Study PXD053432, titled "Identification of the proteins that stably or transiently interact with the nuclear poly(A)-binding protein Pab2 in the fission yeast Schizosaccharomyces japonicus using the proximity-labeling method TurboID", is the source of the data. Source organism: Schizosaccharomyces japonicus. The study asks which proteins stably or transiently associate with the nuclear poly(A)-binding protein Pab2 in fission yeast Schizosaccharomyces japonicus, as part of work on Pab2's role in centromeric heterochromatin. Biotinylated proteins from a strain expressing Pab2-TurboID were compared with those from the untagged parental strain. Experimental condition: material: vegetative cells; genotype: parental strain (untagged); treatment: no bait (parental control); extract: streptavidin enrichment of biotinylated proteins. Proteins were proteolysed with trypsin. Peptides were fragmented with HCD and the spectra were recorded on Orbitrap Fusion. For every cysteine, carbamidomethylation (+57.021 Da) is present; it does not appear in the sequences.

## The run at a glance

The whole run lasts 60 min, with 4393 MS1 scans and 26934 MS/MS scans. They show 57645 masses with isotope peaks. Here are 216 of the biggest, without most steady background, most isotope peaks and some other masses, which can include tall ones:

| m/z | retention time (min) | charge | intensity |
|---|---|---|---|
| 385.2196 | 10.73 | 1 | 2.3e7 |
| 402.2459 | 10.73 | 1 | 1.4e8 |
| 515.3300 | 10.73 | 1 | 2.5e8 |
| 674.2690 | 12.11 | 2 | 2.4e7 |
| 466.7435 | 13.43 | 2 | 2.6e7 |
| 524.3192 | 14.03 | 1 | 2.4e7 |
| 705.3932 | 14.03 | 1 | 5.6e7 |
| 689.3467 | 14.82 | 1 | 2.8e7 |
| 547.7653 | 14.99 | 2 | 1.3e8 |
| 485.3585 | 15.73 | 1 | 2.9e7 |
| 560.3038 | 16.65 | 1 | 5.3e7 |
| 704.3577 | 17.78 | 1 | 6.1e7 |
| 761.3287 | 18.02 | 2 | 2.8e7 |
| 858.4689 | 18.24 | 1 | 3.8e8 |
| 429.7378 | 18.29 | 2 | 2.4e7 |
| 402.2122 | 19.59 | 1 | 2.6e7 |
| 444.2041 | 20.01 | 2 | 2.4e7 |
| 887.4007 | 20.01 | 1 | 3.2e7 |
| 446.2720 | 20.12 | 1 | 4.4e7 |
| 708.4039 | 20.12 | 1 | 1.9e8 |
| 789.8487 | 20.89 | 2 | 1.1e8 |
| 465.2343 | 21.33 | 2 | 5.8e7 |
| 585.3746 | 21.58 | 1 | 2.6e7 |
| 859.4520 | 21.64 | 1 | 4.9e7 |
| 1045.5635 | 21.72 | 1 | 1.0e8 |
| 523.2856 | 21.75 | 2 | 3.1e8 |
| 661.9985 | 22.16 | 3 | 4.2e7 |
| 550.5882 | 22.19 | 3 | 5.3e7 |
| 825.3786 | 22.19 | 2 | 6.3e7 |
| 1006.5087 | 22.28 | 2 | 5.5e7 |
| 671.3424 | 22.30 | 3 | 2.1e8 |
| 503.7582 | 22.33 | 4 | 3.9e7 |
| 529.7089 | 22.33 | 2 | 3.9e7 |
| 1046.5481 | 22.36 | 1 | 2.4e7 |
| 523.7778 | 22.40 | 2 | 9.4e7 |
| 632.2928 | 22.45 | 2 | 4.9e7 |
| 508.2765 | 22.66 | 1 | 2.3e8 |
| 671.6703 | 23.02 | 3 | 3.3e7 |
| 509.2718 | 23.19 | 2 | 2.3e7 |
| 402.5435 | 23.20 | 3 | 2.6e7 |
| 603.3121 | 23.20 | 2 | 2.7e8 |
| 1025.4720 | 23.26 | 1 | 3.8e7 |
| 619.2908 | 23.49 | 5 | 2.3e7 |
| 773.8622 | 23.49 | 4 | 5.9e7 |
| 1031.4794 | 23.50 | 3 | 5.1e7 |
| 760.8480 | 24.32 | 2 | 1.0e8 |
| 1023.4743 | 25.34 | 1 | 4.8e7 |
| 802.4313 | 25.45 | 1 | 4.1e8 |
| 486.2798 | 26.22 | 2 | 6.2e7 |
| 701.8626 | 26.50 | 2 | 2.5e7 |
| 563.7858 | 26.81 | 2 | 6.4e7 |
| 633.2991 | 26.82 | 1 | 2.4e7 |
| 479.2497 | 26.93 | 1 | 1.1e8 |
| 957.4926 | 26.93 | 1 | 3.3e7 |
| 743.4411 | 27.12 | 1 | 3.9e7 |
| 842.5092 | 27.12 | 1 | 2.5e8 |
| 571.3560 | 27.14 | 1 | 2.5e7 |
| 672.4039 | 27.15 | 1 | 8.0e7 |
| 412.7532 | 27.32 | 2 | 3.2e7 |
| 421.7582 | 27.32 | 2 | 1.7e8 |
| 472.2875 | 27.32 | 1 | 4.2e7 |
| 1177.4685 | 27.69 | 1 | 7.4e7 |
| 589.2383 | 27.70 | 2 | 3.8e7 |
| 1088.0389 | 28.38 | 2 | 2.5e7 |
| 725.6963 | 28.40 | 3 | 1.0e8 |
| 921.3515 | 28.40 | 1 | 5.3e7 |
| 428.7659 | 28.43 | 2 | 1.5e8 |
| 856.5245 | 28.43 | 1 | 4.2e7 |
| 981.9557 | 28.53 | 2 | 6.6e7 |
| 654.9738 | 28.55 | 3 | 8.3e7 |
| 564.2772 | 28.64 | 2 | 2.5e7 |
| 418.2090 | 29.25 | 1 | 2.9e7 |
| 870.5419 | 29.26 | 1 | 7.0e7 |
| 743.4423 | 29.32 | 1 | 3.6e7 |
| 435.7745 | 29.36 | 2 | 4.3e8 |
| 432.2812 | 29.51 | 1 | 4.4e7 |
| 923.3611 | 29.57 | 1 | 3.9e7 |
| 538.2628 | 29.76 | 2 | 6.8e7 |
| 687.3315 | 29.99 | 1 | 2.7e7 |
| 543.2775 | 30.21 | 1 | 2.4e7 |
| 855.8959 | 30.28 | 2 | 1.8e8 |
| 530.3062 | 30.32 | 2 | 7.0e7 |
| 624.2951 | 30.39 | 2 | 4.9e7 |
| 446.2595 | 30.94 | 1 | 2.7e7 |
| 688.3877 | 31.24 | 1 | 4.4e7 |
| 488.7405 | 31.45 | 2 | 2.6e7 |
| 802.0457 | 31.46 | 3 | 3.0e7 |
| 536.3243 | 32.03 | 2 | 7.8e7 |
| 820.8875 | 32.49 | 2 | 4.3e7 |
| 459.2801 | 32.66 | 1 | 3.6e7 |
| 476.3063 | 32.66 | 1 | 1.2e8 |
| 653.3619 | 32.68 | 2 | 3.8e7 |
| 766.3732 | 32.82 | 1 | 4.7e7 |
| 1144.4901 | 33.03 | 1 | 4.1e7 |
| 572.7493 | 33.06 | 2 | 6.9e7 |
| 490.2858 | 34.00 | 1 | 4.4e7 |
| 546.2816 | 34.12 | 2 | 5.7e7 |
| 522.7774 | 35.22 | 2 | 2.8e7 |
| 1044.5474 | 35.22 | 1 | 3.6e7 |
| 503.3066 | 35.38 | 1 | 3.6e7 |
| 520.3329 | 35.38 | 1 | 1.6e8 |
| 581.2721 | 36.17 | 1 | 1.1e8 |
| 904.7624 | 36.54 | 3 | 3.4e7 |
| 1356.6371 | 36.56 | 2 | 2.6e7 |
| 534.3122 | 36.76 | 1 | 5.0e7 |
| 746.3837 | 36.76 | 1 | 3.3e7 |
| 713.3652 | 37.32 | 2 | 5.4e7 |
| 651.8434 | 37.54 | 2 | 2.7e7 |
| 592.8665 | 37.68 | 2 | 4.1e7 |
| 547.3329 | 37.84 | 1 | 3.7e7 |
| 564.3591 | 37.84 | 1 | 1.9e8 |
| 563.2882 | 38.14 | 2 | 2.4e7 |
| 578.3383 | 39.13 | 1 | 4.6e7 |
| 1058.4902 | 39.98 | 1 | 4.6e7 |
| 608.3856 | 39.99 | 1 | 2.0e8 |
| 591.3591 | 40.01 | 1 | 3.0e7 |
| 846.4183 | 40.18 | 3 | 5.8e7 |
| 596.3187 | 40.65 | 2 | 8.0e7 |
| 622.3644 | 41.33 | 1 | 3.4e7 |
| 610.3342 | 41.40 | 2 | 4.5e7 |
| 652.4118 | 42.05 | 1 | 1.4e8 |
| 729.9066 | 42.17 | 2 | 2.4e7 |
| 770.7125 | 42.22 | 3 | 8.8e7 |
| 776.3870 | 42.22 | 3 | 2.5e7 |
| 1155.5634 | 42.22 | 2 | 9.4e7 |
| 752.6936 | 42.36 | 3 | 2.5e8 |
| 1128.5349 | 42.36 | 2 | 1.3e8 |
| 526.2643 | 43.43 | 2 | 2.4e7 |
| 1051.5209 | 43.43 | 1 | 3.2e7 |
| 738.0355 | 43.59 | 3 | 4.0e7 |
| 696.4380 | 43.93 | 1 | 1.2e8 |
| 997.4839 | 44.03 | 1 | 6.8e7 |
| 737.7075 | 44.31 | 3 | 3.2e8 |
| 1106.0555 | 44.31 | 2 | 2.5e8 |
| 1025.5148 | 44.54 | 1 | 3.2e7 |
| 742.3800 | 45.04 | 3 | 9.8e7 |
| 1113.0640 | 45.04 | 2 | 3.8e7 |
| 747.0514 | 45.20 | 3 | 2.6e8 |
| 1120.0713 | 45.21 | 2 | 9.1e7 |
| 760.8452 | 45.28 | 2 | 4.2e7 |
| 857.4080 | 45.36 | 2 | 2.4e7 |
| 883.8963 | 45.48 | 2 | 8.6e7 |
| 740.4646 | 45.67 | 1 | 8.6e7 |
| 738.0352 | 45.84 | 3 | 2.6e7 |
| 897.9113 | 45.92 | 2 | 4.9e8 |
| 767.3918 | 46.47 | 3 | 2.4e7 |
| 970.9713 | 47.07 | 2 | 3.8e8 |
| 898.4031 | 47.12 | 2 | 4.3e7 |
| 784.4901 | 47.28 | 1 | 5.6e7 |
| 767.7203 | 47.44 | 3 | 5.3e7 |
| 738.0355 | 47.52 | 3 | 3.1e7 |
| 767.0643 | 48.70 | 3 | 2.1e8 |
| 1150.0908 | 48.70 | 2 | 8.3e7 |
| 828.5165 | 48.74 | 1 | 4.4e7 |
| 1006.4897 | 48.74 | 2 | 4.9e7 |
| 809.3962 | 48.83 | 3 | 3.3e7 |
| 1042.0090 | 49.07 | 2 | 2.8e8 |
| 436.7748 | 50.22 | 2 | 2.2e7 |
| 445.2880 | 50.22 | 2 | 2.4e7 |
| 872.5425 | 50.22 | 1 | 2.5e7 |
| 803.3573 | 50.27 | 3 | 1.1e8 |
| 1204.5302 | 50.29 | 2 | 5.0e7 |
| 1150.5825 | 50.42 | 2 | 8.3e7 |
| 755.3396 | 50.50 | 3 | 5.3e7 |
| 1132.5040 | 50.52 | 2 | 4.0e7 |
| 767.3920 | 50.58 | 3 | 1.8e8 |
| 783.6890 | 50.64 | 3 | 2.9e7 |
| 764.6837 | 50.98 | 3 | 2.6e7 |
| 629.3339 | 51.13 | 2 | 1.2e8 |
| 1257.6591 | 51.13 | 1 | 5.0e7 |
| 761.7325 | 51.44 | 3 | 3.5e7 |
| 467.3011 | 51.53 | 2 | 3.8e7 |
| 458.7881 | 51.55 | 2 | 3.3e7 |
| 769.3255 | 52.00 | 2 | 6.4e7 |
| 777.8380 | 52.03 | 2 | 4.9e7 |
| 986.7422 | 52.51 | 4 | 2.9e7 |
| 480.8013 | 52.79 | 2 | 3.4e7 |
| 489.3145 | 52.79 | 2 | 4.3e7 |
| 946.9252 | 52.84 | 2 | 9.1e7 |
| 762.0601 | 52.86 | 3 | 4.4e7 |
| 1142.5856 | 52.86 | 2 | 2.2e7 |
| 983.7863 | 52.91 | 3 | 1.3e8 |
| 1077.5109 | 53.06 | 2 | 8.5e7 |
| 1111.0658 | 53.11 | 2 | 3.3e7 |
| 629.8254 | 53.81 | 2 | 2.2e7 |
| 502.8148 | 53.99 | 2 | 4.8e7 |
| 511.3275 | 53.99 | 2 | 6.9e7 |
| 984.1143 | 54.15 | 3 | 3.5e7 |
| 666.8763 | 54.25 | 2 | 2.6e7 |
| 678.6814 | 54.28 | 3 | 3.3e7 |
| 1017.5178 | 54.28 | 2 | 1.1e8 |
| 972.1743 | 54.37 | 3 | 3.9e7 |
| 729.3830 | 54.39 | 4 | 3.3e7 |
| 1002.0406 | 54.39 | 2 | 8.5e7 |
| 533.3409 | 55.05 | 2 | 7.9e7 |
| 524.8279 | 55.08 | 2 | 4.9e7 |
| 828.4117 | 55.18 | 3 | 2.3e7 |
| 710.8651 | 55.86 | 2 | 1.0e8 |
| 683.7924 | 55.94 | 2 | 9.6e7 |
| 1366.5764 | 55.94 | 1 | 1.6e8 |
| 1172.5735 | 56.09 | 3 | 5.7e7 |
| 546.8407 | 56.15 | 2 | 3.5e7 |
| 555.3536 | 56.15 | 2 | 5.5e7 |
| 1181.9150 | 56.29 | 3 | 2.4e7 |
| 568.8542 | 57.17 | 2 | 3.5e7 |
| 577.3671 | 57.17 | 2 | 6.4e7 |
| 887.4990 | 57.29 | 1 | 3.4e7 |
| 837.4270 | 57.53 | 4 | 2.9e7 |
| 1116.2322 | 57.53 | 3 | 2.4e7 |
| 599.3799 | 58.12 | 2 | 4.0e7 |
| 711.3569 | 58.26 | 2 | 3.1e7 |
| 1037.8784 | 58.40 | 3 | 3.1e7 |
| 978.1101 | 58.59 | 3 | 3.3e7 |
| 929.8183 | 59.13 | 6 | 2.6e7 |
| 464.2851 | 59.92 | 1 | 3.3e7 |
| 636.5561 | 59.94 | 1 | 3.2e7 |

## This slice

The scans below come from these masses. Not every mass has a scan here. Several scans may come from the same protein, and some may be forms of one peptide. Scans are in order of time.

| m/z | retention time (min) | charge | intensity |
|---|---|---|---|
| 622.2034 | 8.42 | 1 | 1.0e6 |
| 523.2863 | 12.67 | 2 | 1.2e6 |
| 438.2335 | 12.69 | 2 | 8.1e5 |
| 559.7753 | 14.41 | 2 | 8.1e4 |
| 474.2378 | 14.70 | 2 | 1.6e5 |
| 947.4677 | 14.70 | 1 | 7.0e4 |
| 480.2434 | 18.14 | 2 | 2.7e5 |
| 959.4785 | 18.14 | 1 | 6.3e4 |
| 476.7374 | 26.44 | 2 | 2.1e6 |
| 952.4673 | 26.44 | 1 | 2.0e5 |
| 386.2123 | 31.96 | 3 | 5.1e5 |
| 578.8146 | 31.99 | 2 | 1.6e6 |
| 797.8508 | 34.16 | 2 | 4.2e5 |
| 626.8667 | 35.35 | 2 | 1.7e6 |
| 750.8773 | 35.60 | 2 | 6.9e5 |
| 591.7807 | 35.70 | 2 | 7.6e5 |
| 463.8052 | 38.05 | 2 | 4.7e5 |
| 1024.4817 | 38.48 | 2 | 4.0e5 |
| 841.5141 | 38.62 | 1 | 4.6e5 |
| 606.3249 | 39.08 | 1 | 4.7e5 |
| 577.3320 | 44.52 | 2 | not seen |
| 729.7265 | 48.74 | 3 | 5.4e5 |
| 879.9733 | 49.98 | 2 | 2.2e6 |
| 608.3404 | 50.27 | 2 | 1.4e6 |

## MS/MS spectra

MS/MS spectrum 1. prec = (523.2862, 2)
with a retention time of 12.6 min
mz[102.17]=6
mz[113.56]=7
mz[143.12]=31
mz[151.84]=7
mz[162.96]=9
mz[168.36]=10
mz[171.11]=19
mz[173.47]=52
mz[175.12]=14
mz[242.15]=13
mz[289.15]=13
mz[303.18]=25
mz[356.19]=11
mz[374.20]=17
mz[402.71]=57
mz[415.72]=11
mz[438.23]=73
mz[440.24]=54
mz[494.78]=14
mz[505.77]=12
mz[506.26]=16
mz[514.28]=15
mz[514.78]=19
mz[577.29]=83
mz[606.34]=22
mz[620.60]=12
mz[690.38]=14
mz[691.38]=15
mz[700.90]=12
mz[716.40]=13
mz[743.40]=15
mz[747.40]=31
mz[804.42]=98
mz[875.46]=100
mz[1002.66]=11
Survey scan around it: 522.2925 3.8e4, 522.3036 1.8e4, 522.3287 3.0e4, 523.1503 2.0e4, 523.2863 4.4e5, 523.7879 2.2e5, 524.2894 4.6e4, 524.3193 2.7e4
Matches:
1. GLAGGLHHQR - firm
Source protein: 60S ribosomal protein L27/L28 (rpl28b, B6K0J0)
Assignments: a2 = 143.12; b2 = 171.11; y1 = 175.12; b3 = 242.15; y2 = 303.18; b5 = 356.19; y6++ = 374.20; y7++ = 402.71; y8++ = 438.23; y3 = 440.24; y9++ = 494.78; precursor-H2O++ = 514.28; precursor-NH3++ = 514.78; y4 = 577.29; b7 = 606.34; y5 = 690.38; b8 = 743.40; y6 = 747.40; y7 = 804.42; y8 = 875.46

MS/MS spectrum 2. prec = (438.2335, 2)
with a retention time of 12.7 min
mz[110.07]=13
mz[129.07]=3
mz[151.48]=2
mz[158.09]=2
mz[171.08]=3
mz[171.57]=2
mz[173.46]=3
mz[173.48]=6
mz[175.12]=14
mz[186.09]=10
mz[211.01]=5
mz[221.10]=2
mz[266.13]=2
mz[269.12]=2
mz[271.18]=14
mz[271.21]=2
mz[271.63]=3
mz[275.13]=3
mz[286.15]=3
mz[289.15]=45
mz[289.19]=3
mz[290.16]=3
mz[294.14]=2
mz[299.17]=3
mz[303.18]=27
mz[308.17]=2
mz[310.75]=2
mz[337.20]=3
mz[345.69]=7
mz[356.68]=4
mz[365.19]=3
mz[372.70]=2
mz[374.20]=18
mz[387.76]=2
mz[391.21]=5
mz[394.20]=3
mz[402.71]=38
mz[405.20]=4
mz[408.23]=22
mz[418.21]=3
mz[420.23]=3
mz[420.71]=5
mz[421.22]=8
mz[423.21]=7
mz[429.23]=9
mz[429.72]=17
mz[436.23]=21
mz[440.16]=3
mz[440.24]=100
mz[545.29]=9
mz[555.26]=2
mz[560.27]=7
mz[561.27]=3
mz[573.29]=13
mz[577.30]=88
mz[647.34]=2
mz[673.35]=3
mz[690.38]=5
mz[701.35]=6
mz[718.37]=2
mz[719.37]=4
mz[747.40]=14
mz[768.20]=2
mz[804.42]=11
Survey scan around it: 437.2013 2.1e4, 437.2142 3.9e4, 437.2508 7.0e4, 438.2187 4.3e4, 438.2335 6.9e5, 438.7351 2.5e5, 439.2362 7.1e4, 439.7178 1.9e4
Against scan 1, this peptide measures about 170.11 Da lighter. The two peak together, so the shorter may have broken off the longer in the ion source. The peaks in common include that scan's y2, y3, y4, y5, y6, y6++, y7 and y7++. Moved by the same mass: scan 1's b5 to 186.09 (b3 here), b7 to 436.23 (b5 here), b8 to 573.29 (b6 here).
Matches:
1. AGGLHHQR - firm
Source protein: 60S ribosomal protein L27/L28 (rpl28b, B6K0J0)
Assignments: imm. H = 110.07; b2 = 129.07; a3 = 158.09; y1 = 175.12; b3 = 186.09; internal HQ = 266.13; a4 = 271.18; internal HH = 275.13; y2-NH3 = 286.15; y4++ = 289.15; b4 = 299.17; y2 = 303.18; internal GLH = 308.17; y5++ = 345.69; internal GGLH = 365.19; y6++ = 374.20; y7-NH3++ = 394.20; y7++ = 402.71; a5 = 408.23; y3-NH3 = 423.21; precursor-H2O++ = 429.23; precursor-NH3++ = 429.72; b5 = 436.23; y3 = 440.24; a6 = 545.29; y4-NH3 = 560.27; b6 = 573.29; y4 = 577.30; y5-NH3 = 673.35; y5 = 690.38; b7 = 701.35; y6 = 747.40; y7 = 804.42

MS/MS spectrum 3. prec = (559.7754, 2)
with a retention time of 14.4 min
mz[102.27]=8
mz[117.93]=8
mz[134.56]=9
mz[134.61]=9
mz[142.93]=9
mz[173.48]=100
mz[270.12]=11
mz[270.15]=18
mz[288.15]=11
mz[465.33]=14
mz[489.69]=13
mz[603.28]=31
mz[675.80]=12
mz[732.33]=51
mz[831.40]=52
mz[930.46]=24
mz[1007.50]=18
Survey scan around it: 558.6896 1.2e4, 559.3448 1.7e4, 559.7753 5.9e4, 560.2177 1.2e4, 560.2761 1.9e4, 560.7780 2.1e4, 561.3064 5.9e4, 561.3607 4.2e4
Matches:
1. TSVVEAQGDGR - good
Source protein: Thioredoxin reductase (trr1, B6K4U0)
Assignments: b3-H2O = 270.15; b3 = 288.15; y6 = 603.28; y7 = 732.33; y8 = 831.40; y9 = 930.46

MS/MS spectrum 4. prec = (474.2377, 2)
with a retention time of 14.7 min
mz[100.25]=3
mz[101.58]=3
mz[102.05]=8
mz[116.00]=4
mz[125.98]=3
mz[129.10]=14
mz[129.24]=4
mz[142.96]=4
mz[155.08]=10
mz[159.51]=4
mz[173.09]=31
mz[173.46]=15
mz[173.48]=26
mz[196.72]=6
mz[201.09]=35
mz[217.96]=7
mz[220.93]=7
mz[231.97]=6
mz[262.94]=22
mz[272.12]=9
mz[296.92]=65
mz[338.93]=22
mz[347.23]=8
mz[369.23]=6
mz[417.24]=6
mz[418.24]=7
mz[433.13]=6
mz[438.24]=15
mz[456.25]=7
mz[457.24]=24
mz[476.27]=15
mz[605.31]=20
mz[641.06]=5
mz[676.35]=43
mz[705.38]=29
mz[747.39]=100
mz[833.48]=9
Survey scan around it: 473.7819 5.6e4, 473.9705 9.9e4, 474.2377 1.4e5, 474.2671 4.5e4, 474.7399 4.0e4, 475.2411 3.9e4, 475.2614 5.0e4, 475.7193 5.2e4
Matches:
1. AEAAEESLK - firm
Source protein: Tropomyosin (cdc8, B6K811)
Assignments: imm. E = 102.05; y1-H2O = 129.10; a2 = 173.09; b2 = 201.09; b3 = 272.12; y3 = 347.23; y4 = 476.27; y5 = 605.31; y6 = 676.35; y7 = 747.39

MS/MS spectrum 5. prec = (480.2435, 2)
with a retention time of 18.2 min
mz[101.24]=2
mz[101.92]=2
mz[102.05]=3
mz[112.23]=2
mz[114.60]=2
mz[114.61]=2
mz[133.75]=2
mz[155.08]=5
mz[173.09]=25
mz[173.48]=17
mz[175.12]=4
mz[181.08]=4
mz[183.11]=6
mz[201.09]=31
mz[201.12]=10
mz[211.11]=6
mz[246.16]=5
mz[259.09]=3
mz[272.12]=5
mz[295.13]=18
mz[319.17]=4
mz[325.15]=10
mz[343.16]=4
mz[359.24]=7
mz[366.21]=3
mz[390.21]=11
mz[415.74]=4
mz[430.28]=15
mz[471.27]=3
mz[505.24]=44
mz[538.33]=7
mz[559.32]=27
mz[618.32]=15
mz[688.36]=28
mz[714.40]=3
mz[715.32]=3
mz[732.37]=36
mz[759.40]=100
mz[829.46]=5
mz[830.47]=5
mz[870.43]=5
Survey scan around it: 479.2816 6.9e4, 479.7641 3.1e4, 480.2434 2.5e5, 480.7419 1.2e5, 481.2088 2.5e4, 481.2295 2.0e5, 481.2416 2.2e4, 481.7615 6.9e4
Matches:
1. AEAEEALAR - firm
Source protein: Tropomyosin (cdc8, B6K811)
Assignments: imm. E = 102.05; a2 = 173.09; y1 = 175.12; b2 = 201.09; y2 = 246.16; internal EE = 259.09; b3 = 272.12; y3 = 359.24; y4 = 430.28; y5 = 559.32; y6 = 688.36; y7 = 759.40; y8-H2O = 870.43

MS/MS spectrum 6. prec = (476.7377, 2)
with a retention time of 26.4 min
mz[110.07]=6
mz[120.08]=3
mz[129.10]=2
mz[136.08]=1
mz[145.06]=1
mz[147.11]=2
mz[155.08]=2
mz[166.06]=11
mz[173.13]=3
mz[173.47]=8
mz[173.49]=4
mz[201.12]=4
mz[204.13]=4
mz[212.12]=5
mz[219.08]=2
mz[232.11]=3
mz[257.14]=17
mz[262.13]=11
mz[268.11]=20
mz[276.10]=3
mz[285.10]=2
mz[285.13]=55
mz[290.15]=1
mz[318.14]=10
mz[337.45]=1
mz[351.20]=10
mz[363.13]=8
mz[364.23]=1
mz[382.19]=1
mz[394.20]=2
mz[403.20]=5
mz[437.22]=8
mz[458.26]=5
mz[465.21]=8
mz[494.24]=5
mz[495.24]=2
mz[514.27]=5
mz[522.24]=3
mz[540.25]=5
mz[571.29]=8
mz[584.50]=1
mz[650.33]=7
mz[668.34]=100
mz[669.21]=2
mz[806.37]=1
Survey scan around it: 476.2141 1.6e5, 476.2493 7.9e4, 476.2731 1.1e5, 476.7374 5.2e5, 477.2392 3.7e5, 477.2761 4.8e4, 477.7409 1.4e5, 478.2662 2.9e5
Matches:
1. FHPGYFGK - firm
Source protein: 60S ribosomal protein L27/L28 (rpl28b, B6K0J0)
Assignments: imm. H = 110.07; imm. F = 120.08; y1-H2O = 129.10; imm. Y = 136.08; y1 = 147.11; internal PG = 155.08; y2 = 204.13; a2 = 257.14; b2 = 285.13; internal PGY = 318.14; y3 = 351.20; b3 = 382.19; y7++ = 403.20; internal PGYF = 465.21; y4 = 514.27; y5 = 571.29; y6 = 668.34; b7 = 806.37

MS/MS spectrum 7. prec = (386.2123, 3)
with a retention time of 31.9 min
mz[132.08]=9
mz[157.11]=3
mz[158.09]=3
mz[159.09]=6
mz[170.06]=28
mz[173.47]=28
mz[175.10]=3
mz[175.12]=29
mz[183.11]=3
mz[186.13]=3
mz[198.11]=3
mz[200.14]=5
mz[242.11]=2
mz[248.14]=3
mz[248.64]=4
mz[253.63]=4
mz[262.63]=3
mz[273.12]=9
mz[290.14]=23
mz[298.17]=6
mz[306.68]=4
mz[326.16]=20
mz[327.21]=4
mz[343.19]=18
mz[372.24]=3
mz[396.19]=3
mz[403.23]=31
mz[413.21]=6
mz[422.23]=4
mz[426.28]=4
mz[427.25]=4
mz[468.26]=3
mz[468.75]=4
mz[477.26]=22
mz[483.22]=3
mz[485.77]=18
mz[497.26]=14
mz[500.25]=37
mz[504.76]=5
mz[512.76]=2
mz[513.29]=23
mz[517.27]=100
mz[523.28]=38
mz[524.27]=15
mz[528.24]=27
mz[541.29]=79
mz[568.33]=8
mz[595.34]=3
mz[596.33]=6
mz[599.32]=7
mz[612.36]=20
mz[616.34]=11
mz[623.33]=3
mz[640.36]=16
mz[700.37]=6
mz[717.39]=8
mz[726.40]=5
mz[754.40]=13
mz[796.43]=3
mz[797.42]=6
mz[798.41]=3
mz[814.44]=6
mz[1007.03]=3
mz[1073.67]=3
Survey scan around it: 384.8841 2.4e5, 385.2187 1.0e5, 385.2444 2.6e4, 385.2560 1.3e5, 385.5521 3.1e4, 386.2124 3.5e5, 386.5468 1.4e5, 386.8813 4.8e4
Matches:
1. WRPTVNLDR - firm
Source protein: 60S ribosomal protein L27/L28 (rpl28b, B6K0J0)
Assignments: y1-H2O = 157.11; y1-NH3 = 158.09; imm. W = 159.09; y1 = 175.12; b4-NH3++ = 262.63; y2-NH3 = 273.12; y2 = 290.14; b2-NH3 = 326.16; b2 = 343.19; y3 = 403.23; b3-H2O = 422.23; y8-NH3++ = 477.26; y8++ = 485.77; y4-NH3 = 500.25; a4 = 513.29; y4 = 517.27; b4-H2O = 523.28; b4 = 541.29; y5-NH3 = 599.32; a5 = 612.36; y5 = 616.34; b5-NH3 = 623.33; b5 = 640.36; y6-NH3 = 700.37; y6 = 717.39; a6 = 726.40; b6 = 754.40; y7-H2O = 796.43; y7-NH3 = 797.42; y7 = 814.44

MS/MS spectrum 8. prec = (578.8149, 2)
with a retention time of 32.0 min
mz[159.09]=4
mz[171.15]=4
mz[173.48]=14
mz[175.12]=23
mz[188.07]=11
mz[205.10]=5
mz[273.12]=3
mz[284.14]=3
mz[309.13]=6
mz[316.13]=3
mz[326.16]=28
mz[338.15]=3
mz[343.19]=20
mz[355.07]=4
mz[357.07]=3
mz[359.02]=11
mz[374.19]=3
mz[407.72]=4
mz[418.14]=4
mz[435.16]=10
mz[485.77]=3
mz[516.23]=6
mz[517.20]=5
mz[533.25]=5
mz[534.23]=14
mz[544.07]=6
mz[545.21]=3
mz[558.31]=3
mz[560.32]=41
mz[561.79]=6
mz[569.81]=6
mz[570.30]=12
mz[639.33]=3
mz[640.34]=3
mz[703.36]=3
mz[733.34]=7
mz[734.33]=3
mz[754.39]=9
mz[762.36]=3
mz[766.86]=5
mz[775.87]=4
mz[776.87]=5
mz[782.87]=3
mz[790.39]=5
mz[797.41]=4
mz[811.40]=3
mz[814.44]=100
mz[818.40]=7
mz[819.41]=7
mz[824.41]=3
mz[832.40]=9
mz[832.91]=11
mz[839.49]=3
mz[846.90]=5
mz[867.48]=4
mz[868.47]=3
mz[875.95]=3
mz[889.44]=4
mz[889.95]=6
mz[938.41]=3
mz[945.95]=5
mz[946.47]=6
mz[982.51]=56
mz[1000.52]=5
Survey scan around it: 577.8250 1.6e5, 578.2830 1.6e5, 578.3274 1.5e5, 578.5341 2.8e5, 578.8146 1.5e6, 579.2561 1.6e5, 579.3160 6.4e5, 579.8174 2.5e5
Same neutral mass as scan 7, at another charge and at about the same time. The peaks in common include scan 7's b2, b6, y1, y7 and y8++.
Matches:
1. WRPTVNLDR - good
Source protein: 60S ribosomal protein L27/L28 (rpl28b, B6K0J0)
Assignments: imm. W = 159.09; y1 = 175.12; y2-NH3 = 273.12; b2-NH3 = 326.16; b2 = 343.19; y7++ = 407.72; y8++ = 485.77; precursor-H2O++ = 569.81; precursor-NH3++ = 570.30; b6 = 754.39; y7-NH3 = 797.41; y7 = 814.44; b7 = 867.48; b8 = 982.51

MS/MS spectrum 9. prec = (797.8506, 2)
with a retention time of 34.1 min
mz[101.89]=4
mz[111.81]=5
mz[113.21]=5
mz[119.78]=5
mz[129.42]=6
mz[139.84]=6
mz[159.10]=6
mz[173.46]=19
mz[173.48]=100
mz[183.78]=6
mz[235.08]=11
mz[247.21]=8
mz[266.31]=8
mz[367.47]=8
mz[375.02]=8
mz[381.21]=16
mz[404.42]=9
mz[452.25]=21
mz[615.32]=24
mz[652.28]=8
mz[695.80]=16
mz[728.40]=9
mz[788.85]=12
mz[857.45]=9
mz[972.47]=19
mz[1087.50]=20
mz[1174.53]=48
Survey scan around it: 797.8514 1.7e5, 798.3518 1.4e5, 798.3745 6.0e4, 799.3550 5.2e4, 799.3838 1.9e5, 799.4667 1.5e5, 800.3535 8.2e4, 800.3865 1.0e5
Matches:
1. VSSM[+15.9949]SDDELYAYAK - firm
Source protein: pyridoxal 5'-phosphate synthase (glutamine hydrolyzing) (snz1, B6JV77)
Assignments: internal SM[+15.9949] = 235.08; y3 = 381.21; y4 = 452.25; y5 = 615.32; y11-H2O++ = 652.28; y12-H2O++ = 695.80; y6 = 728.40; precursor-H2O++ = 788.85; y7 = 857.45; y8 = 972.47; y9 = 1087.50; y10 = 1174.53

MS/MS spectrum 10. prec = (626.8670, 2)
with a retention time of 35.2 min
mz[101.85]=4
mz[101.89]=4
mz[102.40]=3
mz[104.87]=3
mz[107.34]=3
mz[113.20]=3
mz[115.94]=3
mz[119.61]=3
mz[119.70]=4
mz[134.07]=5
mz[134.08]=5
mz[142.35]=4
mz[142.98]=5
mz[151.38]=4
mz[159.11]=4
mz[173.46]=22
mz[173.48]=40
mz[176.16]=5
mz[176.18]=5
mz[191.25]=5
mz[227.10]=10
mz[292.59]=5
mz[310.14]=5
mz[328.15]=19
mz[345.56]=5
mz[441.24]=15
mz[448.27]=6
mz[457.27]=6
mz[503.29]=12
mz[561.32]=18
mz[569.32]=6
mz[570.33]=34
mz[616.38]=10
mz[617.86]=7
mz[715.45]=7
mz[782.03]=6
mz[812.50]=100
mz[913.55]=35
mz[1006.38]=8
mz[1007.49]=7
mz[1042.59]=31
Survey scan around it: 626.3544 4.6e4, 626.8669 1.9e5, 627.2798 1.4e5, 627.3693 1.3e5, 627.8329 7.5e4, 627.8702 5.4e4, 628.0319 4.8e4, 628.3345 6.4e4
Matches:
1. LPETPVIVQTR - firm
Source protein: 60S ribosomal protein L27/L28 (rpl28b, B6K0J0)
Assignments: internal PE = 227.10; internal PET = 328.15; b4 = 441.24; y8-H2O++ = 448.27; y8++ = 457.27; y4 = 503.29; y10-H2O++ = 561.32; y10++ = 570.33; y5 = 616.38; precursor-H2O++ = 617.86; y6 = 715.45; y7 = 812.50; y8 = 913.55; y9 = 1042.59

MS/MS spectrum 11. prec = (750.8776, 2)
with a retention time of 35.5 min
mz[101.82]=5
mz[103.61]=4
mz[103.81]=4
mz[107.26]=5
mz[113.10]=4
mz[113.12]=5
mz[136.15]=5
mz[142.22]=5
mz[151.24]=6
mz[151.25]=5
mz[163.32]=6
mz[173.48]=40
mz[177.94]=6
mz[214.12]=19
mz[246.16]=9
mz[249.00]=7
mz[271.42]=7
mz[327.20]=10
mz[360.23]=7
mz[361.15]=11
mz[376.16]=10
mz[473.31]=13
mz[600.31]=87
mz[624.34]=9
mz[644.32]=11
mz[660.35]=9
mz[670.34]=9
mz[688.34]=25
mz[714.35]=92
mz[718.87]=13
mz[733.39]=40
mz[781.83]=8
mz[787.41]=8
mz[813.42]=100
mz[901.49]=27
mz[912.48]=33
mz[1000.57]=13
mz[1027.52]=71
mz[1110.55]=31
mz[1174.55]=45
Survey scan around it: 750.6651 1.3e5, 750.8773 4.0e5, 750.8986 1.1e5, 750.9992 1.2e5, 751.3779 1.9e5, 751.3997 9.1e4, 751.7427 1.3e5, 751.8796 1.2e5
Matches:
1. GGVIM[+15.9949]DVVNPEQAR - firm
Source protein: pyridoxal 5'-phosphate synthase (glutamine hydrolyzing) (snz1, B6JV77)
Assignments: b3 = 214.12; y2 = 246.16; b4 = 327.20; internal IM[+15.9949]D = 376.16; y5 = 600.31; b7-CH4SO = 624.34; y11++ = 644.32; b7 = 688.34; y6 = 714.35; precursor-CH4SO++ = 718.87; b8 = 787.41; y7 = 813.42; y8 = 912.48; y9 = 1027.52; y10-CH4SO = 1110.55; y10 = 1174.55

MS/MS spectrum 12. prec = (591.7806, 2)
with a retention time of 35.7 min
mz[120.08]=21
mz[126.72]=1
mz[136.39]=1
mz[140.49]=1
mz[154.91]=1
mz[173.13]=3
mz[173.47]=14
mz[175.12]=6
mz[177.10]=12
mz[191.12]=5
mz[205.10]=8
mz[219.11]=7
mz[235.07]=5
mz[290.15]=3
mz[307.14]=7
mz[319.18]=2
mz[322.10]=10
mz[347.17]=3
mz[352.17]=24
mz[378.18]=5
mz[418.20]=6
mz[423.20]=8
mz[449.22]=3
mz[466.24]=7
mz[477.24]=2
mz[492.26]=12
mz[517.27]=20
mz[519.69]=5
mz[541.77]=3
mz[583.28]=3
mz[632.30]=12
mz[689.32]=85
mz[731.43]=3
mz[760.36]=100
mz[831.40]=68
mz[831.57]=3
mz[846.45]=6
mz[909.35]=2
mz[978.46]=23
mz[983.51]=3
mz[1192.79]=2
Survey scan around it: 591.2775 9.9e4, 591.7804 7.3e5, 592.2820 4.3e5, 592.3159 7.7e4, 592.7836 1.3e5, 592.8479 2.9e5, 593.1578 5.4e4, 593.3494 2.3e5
Matches:
1. GFFAAGDVQDR - firm
Source protein: Thioredoxin reductase (trr1, B6K4U0)
Assignments: imm. F = 120.08; y1 = 175.12; a2 = 177.10; internal FA-CO = 191.12; b2 = 205.10; internal FA = 219.11; y2 = 290.15; internal FAAG = 347.17; b3 = 352.17; y3 = 418.20; b4 = 423.20; y4 = 517.27; y5 = 632.30; y6 = 689.32; y7 = 760.36; y8 = 831.40; y9 = 978.46

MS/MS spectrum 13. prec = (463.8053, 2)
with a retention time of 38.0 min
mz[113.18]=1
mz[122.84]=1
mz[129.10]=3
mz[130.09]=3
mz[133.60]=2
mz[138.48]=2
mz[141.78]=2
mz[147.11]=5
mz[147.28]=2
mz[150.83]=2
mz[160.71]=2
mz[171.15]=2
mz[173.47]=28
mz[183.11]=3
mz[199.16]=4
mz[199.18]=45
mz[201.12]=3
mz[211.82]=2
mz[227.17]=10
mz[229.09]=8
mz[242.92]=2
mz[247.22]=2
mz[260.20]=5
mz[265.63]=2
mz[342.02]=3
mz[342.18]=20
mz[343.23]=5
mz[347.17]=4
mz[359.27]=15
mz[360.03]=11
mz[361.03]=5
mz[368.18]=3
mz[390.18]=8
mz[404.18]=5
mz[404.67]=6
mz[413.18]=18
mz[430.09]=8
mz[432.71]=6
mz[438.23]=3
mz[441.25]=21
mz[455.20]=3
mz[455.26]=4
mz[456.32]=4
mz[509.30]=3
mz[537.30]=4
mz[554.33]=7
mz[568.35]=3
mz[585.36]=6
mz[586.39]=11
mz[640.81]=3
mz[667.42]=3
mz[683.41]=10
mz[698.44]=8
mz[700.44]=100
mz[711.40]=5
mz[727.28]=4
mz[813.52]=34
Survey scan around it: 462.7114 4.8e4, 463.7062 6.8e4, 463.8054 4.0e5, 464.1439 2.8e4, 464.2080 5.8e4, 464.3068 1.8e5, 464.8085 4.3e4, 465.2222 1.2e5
Matches:
1. LLNNIVIK - firm
Source protein: Thioredoxin reductase (trr1, B6K4U0)
Assignments: y1-H2O = 129.10; y1-NH3 = 130.09; y1 = 147.11; a2 = 199.18; b2 = 227.17; internal NN = 229.09; y2 = 260.20; internal LNN = 342.18; y3 = 359.27; b4-NH3 = 438.23; internal NNIV = 441.25; b4 = 455.26; b5 = 568.35; y5 = 586.39; b6 = 667.42; y6-NH3 = 683.41; y6 = 700.44; y7 = 813.52

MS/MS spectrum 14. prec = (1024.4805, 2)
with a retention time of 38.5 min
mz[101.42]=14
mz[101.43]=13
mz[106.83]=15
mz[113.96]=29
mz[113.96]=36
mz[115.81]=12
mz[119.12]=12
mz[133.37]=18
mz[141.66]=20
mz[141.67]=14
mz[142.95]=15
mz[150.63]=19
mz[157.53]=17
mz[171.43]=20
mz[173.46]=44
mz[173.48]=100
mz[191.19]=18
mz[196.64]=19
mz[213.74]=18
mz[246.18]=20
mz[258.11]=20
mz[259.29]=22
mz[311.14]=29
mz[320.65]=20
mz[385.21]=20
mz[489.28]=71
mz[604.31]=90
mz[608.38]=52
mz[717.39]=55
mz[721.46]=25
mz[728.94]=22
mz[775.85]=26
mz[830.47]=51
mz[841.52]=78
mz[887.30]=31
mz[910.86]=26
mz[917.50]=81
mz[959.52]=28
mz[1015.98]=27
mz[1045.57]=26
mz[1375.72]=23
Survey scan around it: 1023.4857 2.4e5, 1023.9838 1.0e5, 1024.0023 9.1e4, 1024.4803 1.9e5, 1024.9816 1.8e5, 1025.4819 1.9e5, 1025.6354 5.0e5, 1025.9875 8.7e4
Matches:
1. EQAESESNQQSLIDSLNR - good
Source protein: Tropomyosin (cdc8, B6K811)
Assignments: b2 = 258.11; b3-H2O = 311.14; y3-NH3 = 385.21; y4 = 489.28; y5 = 604.31; y6 = 717.39; y7 = 830.47; y8 = 917.50; precursor-NH3++ = 1015.98; y9 = 1045.57

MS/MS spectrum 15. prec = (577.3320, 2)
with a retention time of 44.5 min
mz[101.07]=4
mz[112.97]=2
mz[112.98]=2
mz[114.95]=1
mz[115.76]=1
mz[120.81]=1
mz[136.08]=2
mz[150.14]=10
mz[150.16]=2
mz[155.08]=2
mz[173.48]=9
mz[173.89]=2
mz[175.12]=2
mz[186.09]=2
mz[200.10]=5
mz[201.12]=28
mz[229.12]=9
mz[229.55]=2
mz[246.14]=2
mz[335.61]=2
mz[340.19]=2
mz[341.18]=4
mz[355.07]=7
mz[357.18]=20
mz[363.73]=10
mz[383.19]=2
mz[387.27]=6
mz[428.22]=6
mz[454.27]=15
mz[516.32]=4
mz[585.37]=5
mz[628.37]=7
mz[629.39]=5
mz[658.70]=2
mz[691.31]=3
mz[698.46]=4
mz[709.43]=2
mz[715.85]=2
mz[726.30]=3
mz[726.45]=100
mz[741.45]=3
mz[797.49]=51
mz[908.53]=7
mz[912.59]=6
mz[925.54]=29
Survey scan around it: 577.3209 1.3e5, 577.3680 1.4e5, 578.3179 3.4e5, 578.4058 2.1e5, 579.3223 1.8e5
Matches:
1. DIQAPIELVR - firm
Source protein: pyridoxal 5'-phosphate synthase (glutamine hydrolyzing) (snz1, B6JV77)
Assignments: imm. Q = 101.07; y1 = 175.12; internal QA = 200.10; a2 = 201.12; b2 = 229.12; internal PIE = 340.19; b3 = 357.18; y6++ = 363.73; y3 = 387.27; b4 = 428.22; y8-H2O++ = 454.27; y4 = 516.32; y5 = 629.39; y6-NH3 = 709.43; y6 = 726.45; y7 = 797.49; y8-NH3 = 908.53; y8 = 925.54

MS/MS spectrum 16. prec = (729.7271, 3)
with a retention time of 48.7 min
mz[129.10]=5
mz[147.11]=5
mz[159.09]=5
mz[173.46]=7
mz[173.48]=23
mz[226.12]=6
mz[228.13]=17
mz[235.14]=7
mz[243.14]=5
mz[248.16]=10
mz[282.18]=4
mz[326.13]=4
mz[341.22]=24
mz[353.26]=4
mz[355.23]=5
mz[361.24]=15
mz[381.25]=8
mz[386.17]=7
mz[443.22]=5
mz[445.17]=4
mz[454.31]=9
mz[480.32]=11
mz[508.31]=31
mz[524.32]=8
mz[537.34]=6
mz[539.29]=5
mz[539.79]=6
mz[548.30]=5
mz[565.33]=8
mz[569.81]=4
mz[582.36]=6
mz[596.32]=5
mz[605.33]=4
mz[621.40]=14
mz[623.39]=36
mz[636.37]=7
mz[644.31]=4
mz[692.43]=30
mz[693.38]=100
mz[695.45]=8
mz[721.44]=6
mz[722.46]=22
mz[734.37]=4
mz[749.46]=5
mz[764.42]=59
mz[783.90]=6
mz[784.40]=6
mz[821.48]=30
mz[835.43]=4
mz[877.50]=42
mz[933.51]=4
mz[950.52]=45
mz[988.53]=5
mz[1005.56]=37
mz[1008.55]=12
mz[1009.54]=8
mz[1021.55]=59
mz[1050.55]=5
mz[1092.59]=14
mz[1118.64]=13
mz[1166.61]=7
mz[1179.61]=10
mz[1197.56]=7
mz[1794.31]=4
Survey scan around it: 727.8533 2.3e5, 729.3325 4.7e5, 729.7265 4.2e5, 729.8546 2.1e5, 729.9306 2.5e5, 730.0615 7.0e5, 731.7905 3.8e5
Matches:
1. NKPLAVVGGGDSAAEEALFLTK - firm
Source protein: Thioredoxin reductase (trr1, B6K4U0)
Assignments: y1-H2O = 129.10; y1 = 147.11; b2-NH3 = 226.12; b2 = 243.14; y2 = 248.16; y3 = 361.24; internal PLAV = 381.25; internal PLAVV = 480.32; y4 = 508.31; b5 = 524.32; internal PLAVVG = 537.34; b12-H2O++ = 539.29; b12-NH3++ = 539.79; b12++ = 548.30; y5 = 621.40; b6 = 623.39; y6 = 692.43; b7 = 722.46; b17++ = 783.90; b17++ 13C = 784.40; y7 = 821.48; y8 = 950.52; b11 = 1008.55; y9 = 1021.55; y10 = 1092.59; b13 = 1166.61
Probably mixed in: LNLLQLAPGGHLGR (2+, m/z 729.93): b2 = 228.13; b3 = 341.22; b4 = 454.31; b5 = 582.36; y6 = 596.32; y7 = 693.38; b6 = 695.45; y8 = 764.42; y9 = 877.50; y10 = 1005.56; y11 = 1118.64

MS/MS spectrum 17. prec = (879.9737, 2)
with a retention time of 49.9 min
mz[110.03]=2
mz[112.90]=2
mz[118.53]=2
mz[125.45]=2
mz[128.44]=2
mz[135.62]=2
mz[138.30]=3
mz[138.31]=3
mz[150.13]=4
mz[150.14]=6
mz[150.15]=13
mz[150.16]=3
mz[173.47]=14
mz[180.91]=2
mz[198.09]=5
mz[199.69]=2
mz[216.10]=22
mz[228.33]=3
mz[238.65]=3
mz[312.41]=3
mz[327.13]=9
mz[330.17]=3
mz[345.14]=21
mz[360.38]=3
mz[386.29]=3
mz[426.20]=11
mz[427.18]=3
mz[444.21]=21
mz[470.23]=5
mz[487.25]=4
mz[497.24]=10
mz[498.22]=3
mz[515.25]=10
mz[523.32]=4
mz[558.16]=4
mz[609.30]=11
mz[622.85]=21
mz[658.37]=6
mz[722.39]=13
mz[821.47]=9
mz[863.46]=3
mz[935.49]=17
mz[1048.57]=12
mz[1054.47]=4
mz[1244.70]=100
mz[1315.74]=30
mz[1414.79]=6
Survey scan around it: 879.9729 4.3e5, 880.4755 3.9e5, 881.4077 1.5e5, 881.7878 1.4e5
Matches:
1. NTEVAPVINVLNAGYGK - firm
Source protein: 60S ribosomal protein L27/L28 (rpl28b, B6K0J0)
Assignments: b2-H2O = 198.09; b2 = 216.10; b3-H2O = 327.13; internal TEV = 330.17; b3 = 345.14; b4-H2O = 426.20; b4-NH3 = 427.18; b4 = 444.21; a5 = 487.25; b5-H2O = 497.24; b5-NH3 = 498.22; b5 = 515.25; internal PVINV = 523.32; y6 = 609.30; y12++ = 622.85; y13++ = 658.37; y7 = 722.39; y9 = 935.49; y10 = 1048.57; y12 = 1244.70; y13 = 1315.74; y14 = 1414.79

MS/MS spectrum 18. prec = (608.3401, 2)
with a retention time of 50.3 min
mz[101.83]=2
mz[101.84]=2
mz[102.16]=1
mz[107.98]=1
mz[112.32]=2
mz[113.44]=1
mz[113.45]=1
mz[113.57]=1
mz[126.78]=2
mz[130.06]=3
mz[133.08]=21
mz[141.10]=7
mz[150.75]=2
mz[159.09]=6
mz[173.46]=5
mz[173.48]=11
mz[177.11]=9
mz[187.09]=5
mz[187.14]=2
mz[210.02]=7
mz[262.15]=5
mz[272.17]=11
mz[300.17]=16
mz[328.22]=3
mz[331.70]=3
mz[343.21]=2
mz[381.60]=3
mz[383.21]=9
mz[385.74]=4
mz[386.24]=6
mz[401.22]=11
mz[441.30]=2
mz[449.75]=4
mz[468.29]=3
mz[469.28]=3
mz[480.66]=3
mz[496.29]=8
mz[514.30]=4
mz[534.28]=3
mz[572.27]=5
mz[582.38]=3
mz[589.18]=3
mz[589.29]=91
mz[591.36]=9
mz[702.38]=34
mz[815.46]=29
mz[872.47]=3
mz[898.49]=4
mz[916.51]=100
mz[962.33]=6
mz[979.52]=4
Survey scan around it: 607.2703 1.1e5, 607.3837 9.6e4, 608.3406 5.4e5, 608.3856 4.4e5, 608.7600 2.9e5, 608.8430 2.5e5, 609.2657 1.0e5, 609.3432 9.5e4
Matches:
1. LWTLLPTESR - firm
Source protein: 60S ribosomal protein L27/L28 (rpl28b, B6K0J0)
Assignments: imm. W = 159.09; y2 = 262.15; a2 = 272.17; b2 = 300.17; internal TLL = 328.22; b3-H2O = 383.21; b3 = 401.22; y8-H2O++ = 449.75; b4-H2O = 496.29; b4 = 514.30; y5-NH3 = 572.27; y5 = 589.29; y6 = 702.38; y7 = 815.46; y8 = 916.51

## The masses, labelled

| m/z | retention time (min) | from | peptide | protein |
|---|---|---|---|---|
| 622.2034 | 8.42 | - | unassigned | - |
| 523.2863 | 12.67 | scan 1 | GLAGGLHHQR | rpl28b |
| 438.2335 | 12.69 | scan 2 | AGGLHHQR | rpl28b |
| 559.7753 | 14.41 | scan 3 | TSVVEAQGDGR | trr1 |
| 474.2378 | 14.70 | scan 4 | AEAAEESLK | cdc8 |
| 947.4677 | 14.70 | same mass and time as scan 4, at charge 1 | AEAAEESLK | cdc8 |
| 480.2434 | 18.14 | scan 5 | AEAEEALAR | cdc8 |
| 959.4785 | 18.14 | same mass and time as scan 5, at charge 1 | AEAEEALAR | cdc8 |
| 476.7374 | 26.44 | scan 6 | FHPGYFGK | rpl28b |
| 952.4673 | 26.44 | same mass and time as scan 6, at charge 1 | FHPGYFGK | rpl28b |
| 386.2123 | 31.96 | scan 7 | WRPTVNLDR | rpl28b |
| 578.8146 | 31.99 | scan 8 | WRPTVNLDR | rpl28b |
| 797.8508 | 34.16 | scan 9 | VSSM[+15.9949]SDDELYAYAK | snz1 |
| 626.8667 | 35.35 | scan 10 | LPETPVIVQTR | rpl28b |
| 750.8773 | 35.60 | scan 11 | GGVIM[+15.9949]DVVNPEQAR | snz1 |
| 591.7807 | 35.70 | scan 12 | GFFAAGDVQDR | trr1 |
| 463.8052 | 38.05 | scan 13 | LLNNIVIK | trr1 |
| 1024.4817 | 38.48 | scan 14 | EQAESESNQQSLIDSLNR | cdc8 |
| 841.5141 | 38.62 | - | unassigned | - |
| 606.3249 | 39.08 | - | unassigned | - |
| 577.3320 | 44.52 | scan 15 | DIQAPIELVR | snz1 |
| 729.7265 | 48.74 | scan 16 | NKPLAVVGGGDSAAEEALFLTK | trr1 |
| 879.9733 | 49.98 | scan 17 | NTEVAPVINVLNAGYGK | rpl28b |
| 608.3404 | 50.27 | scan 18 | LWTLLPTESR | rpl28b |

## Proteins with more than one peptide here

- Scans 1, 2, 6, 7, 8, 10, 17 and 18: 7 peptides of 60S ribosomal protein L27/L28 (rpl28b, B6K0J0). These scans cover residues 33-42, 48-55, 69-87, 94-110 and 117-127 of its 148 residues.
- Scans 3, 12, 13 and 16: 4 peptides of Thioredoxin reductase (trr1, B6K4U0). These scans cover residues 153-174, 210-228 and 281-291 of its 324 residues.
- Scans 4, 5 and 14: 3 peptides of Tropomyosin (cdc8, B6K811). These scans cover residues 13-30 and 69-86 of its 161 residues.
- Scans 9, 11 and 15: 3 peptides of pyridoxal 5'-phosphate synthase (glutamine hydrolyzing) (snz1, B6JV77). These scans cover residues 23-36 and 178-201 of its 298 residues.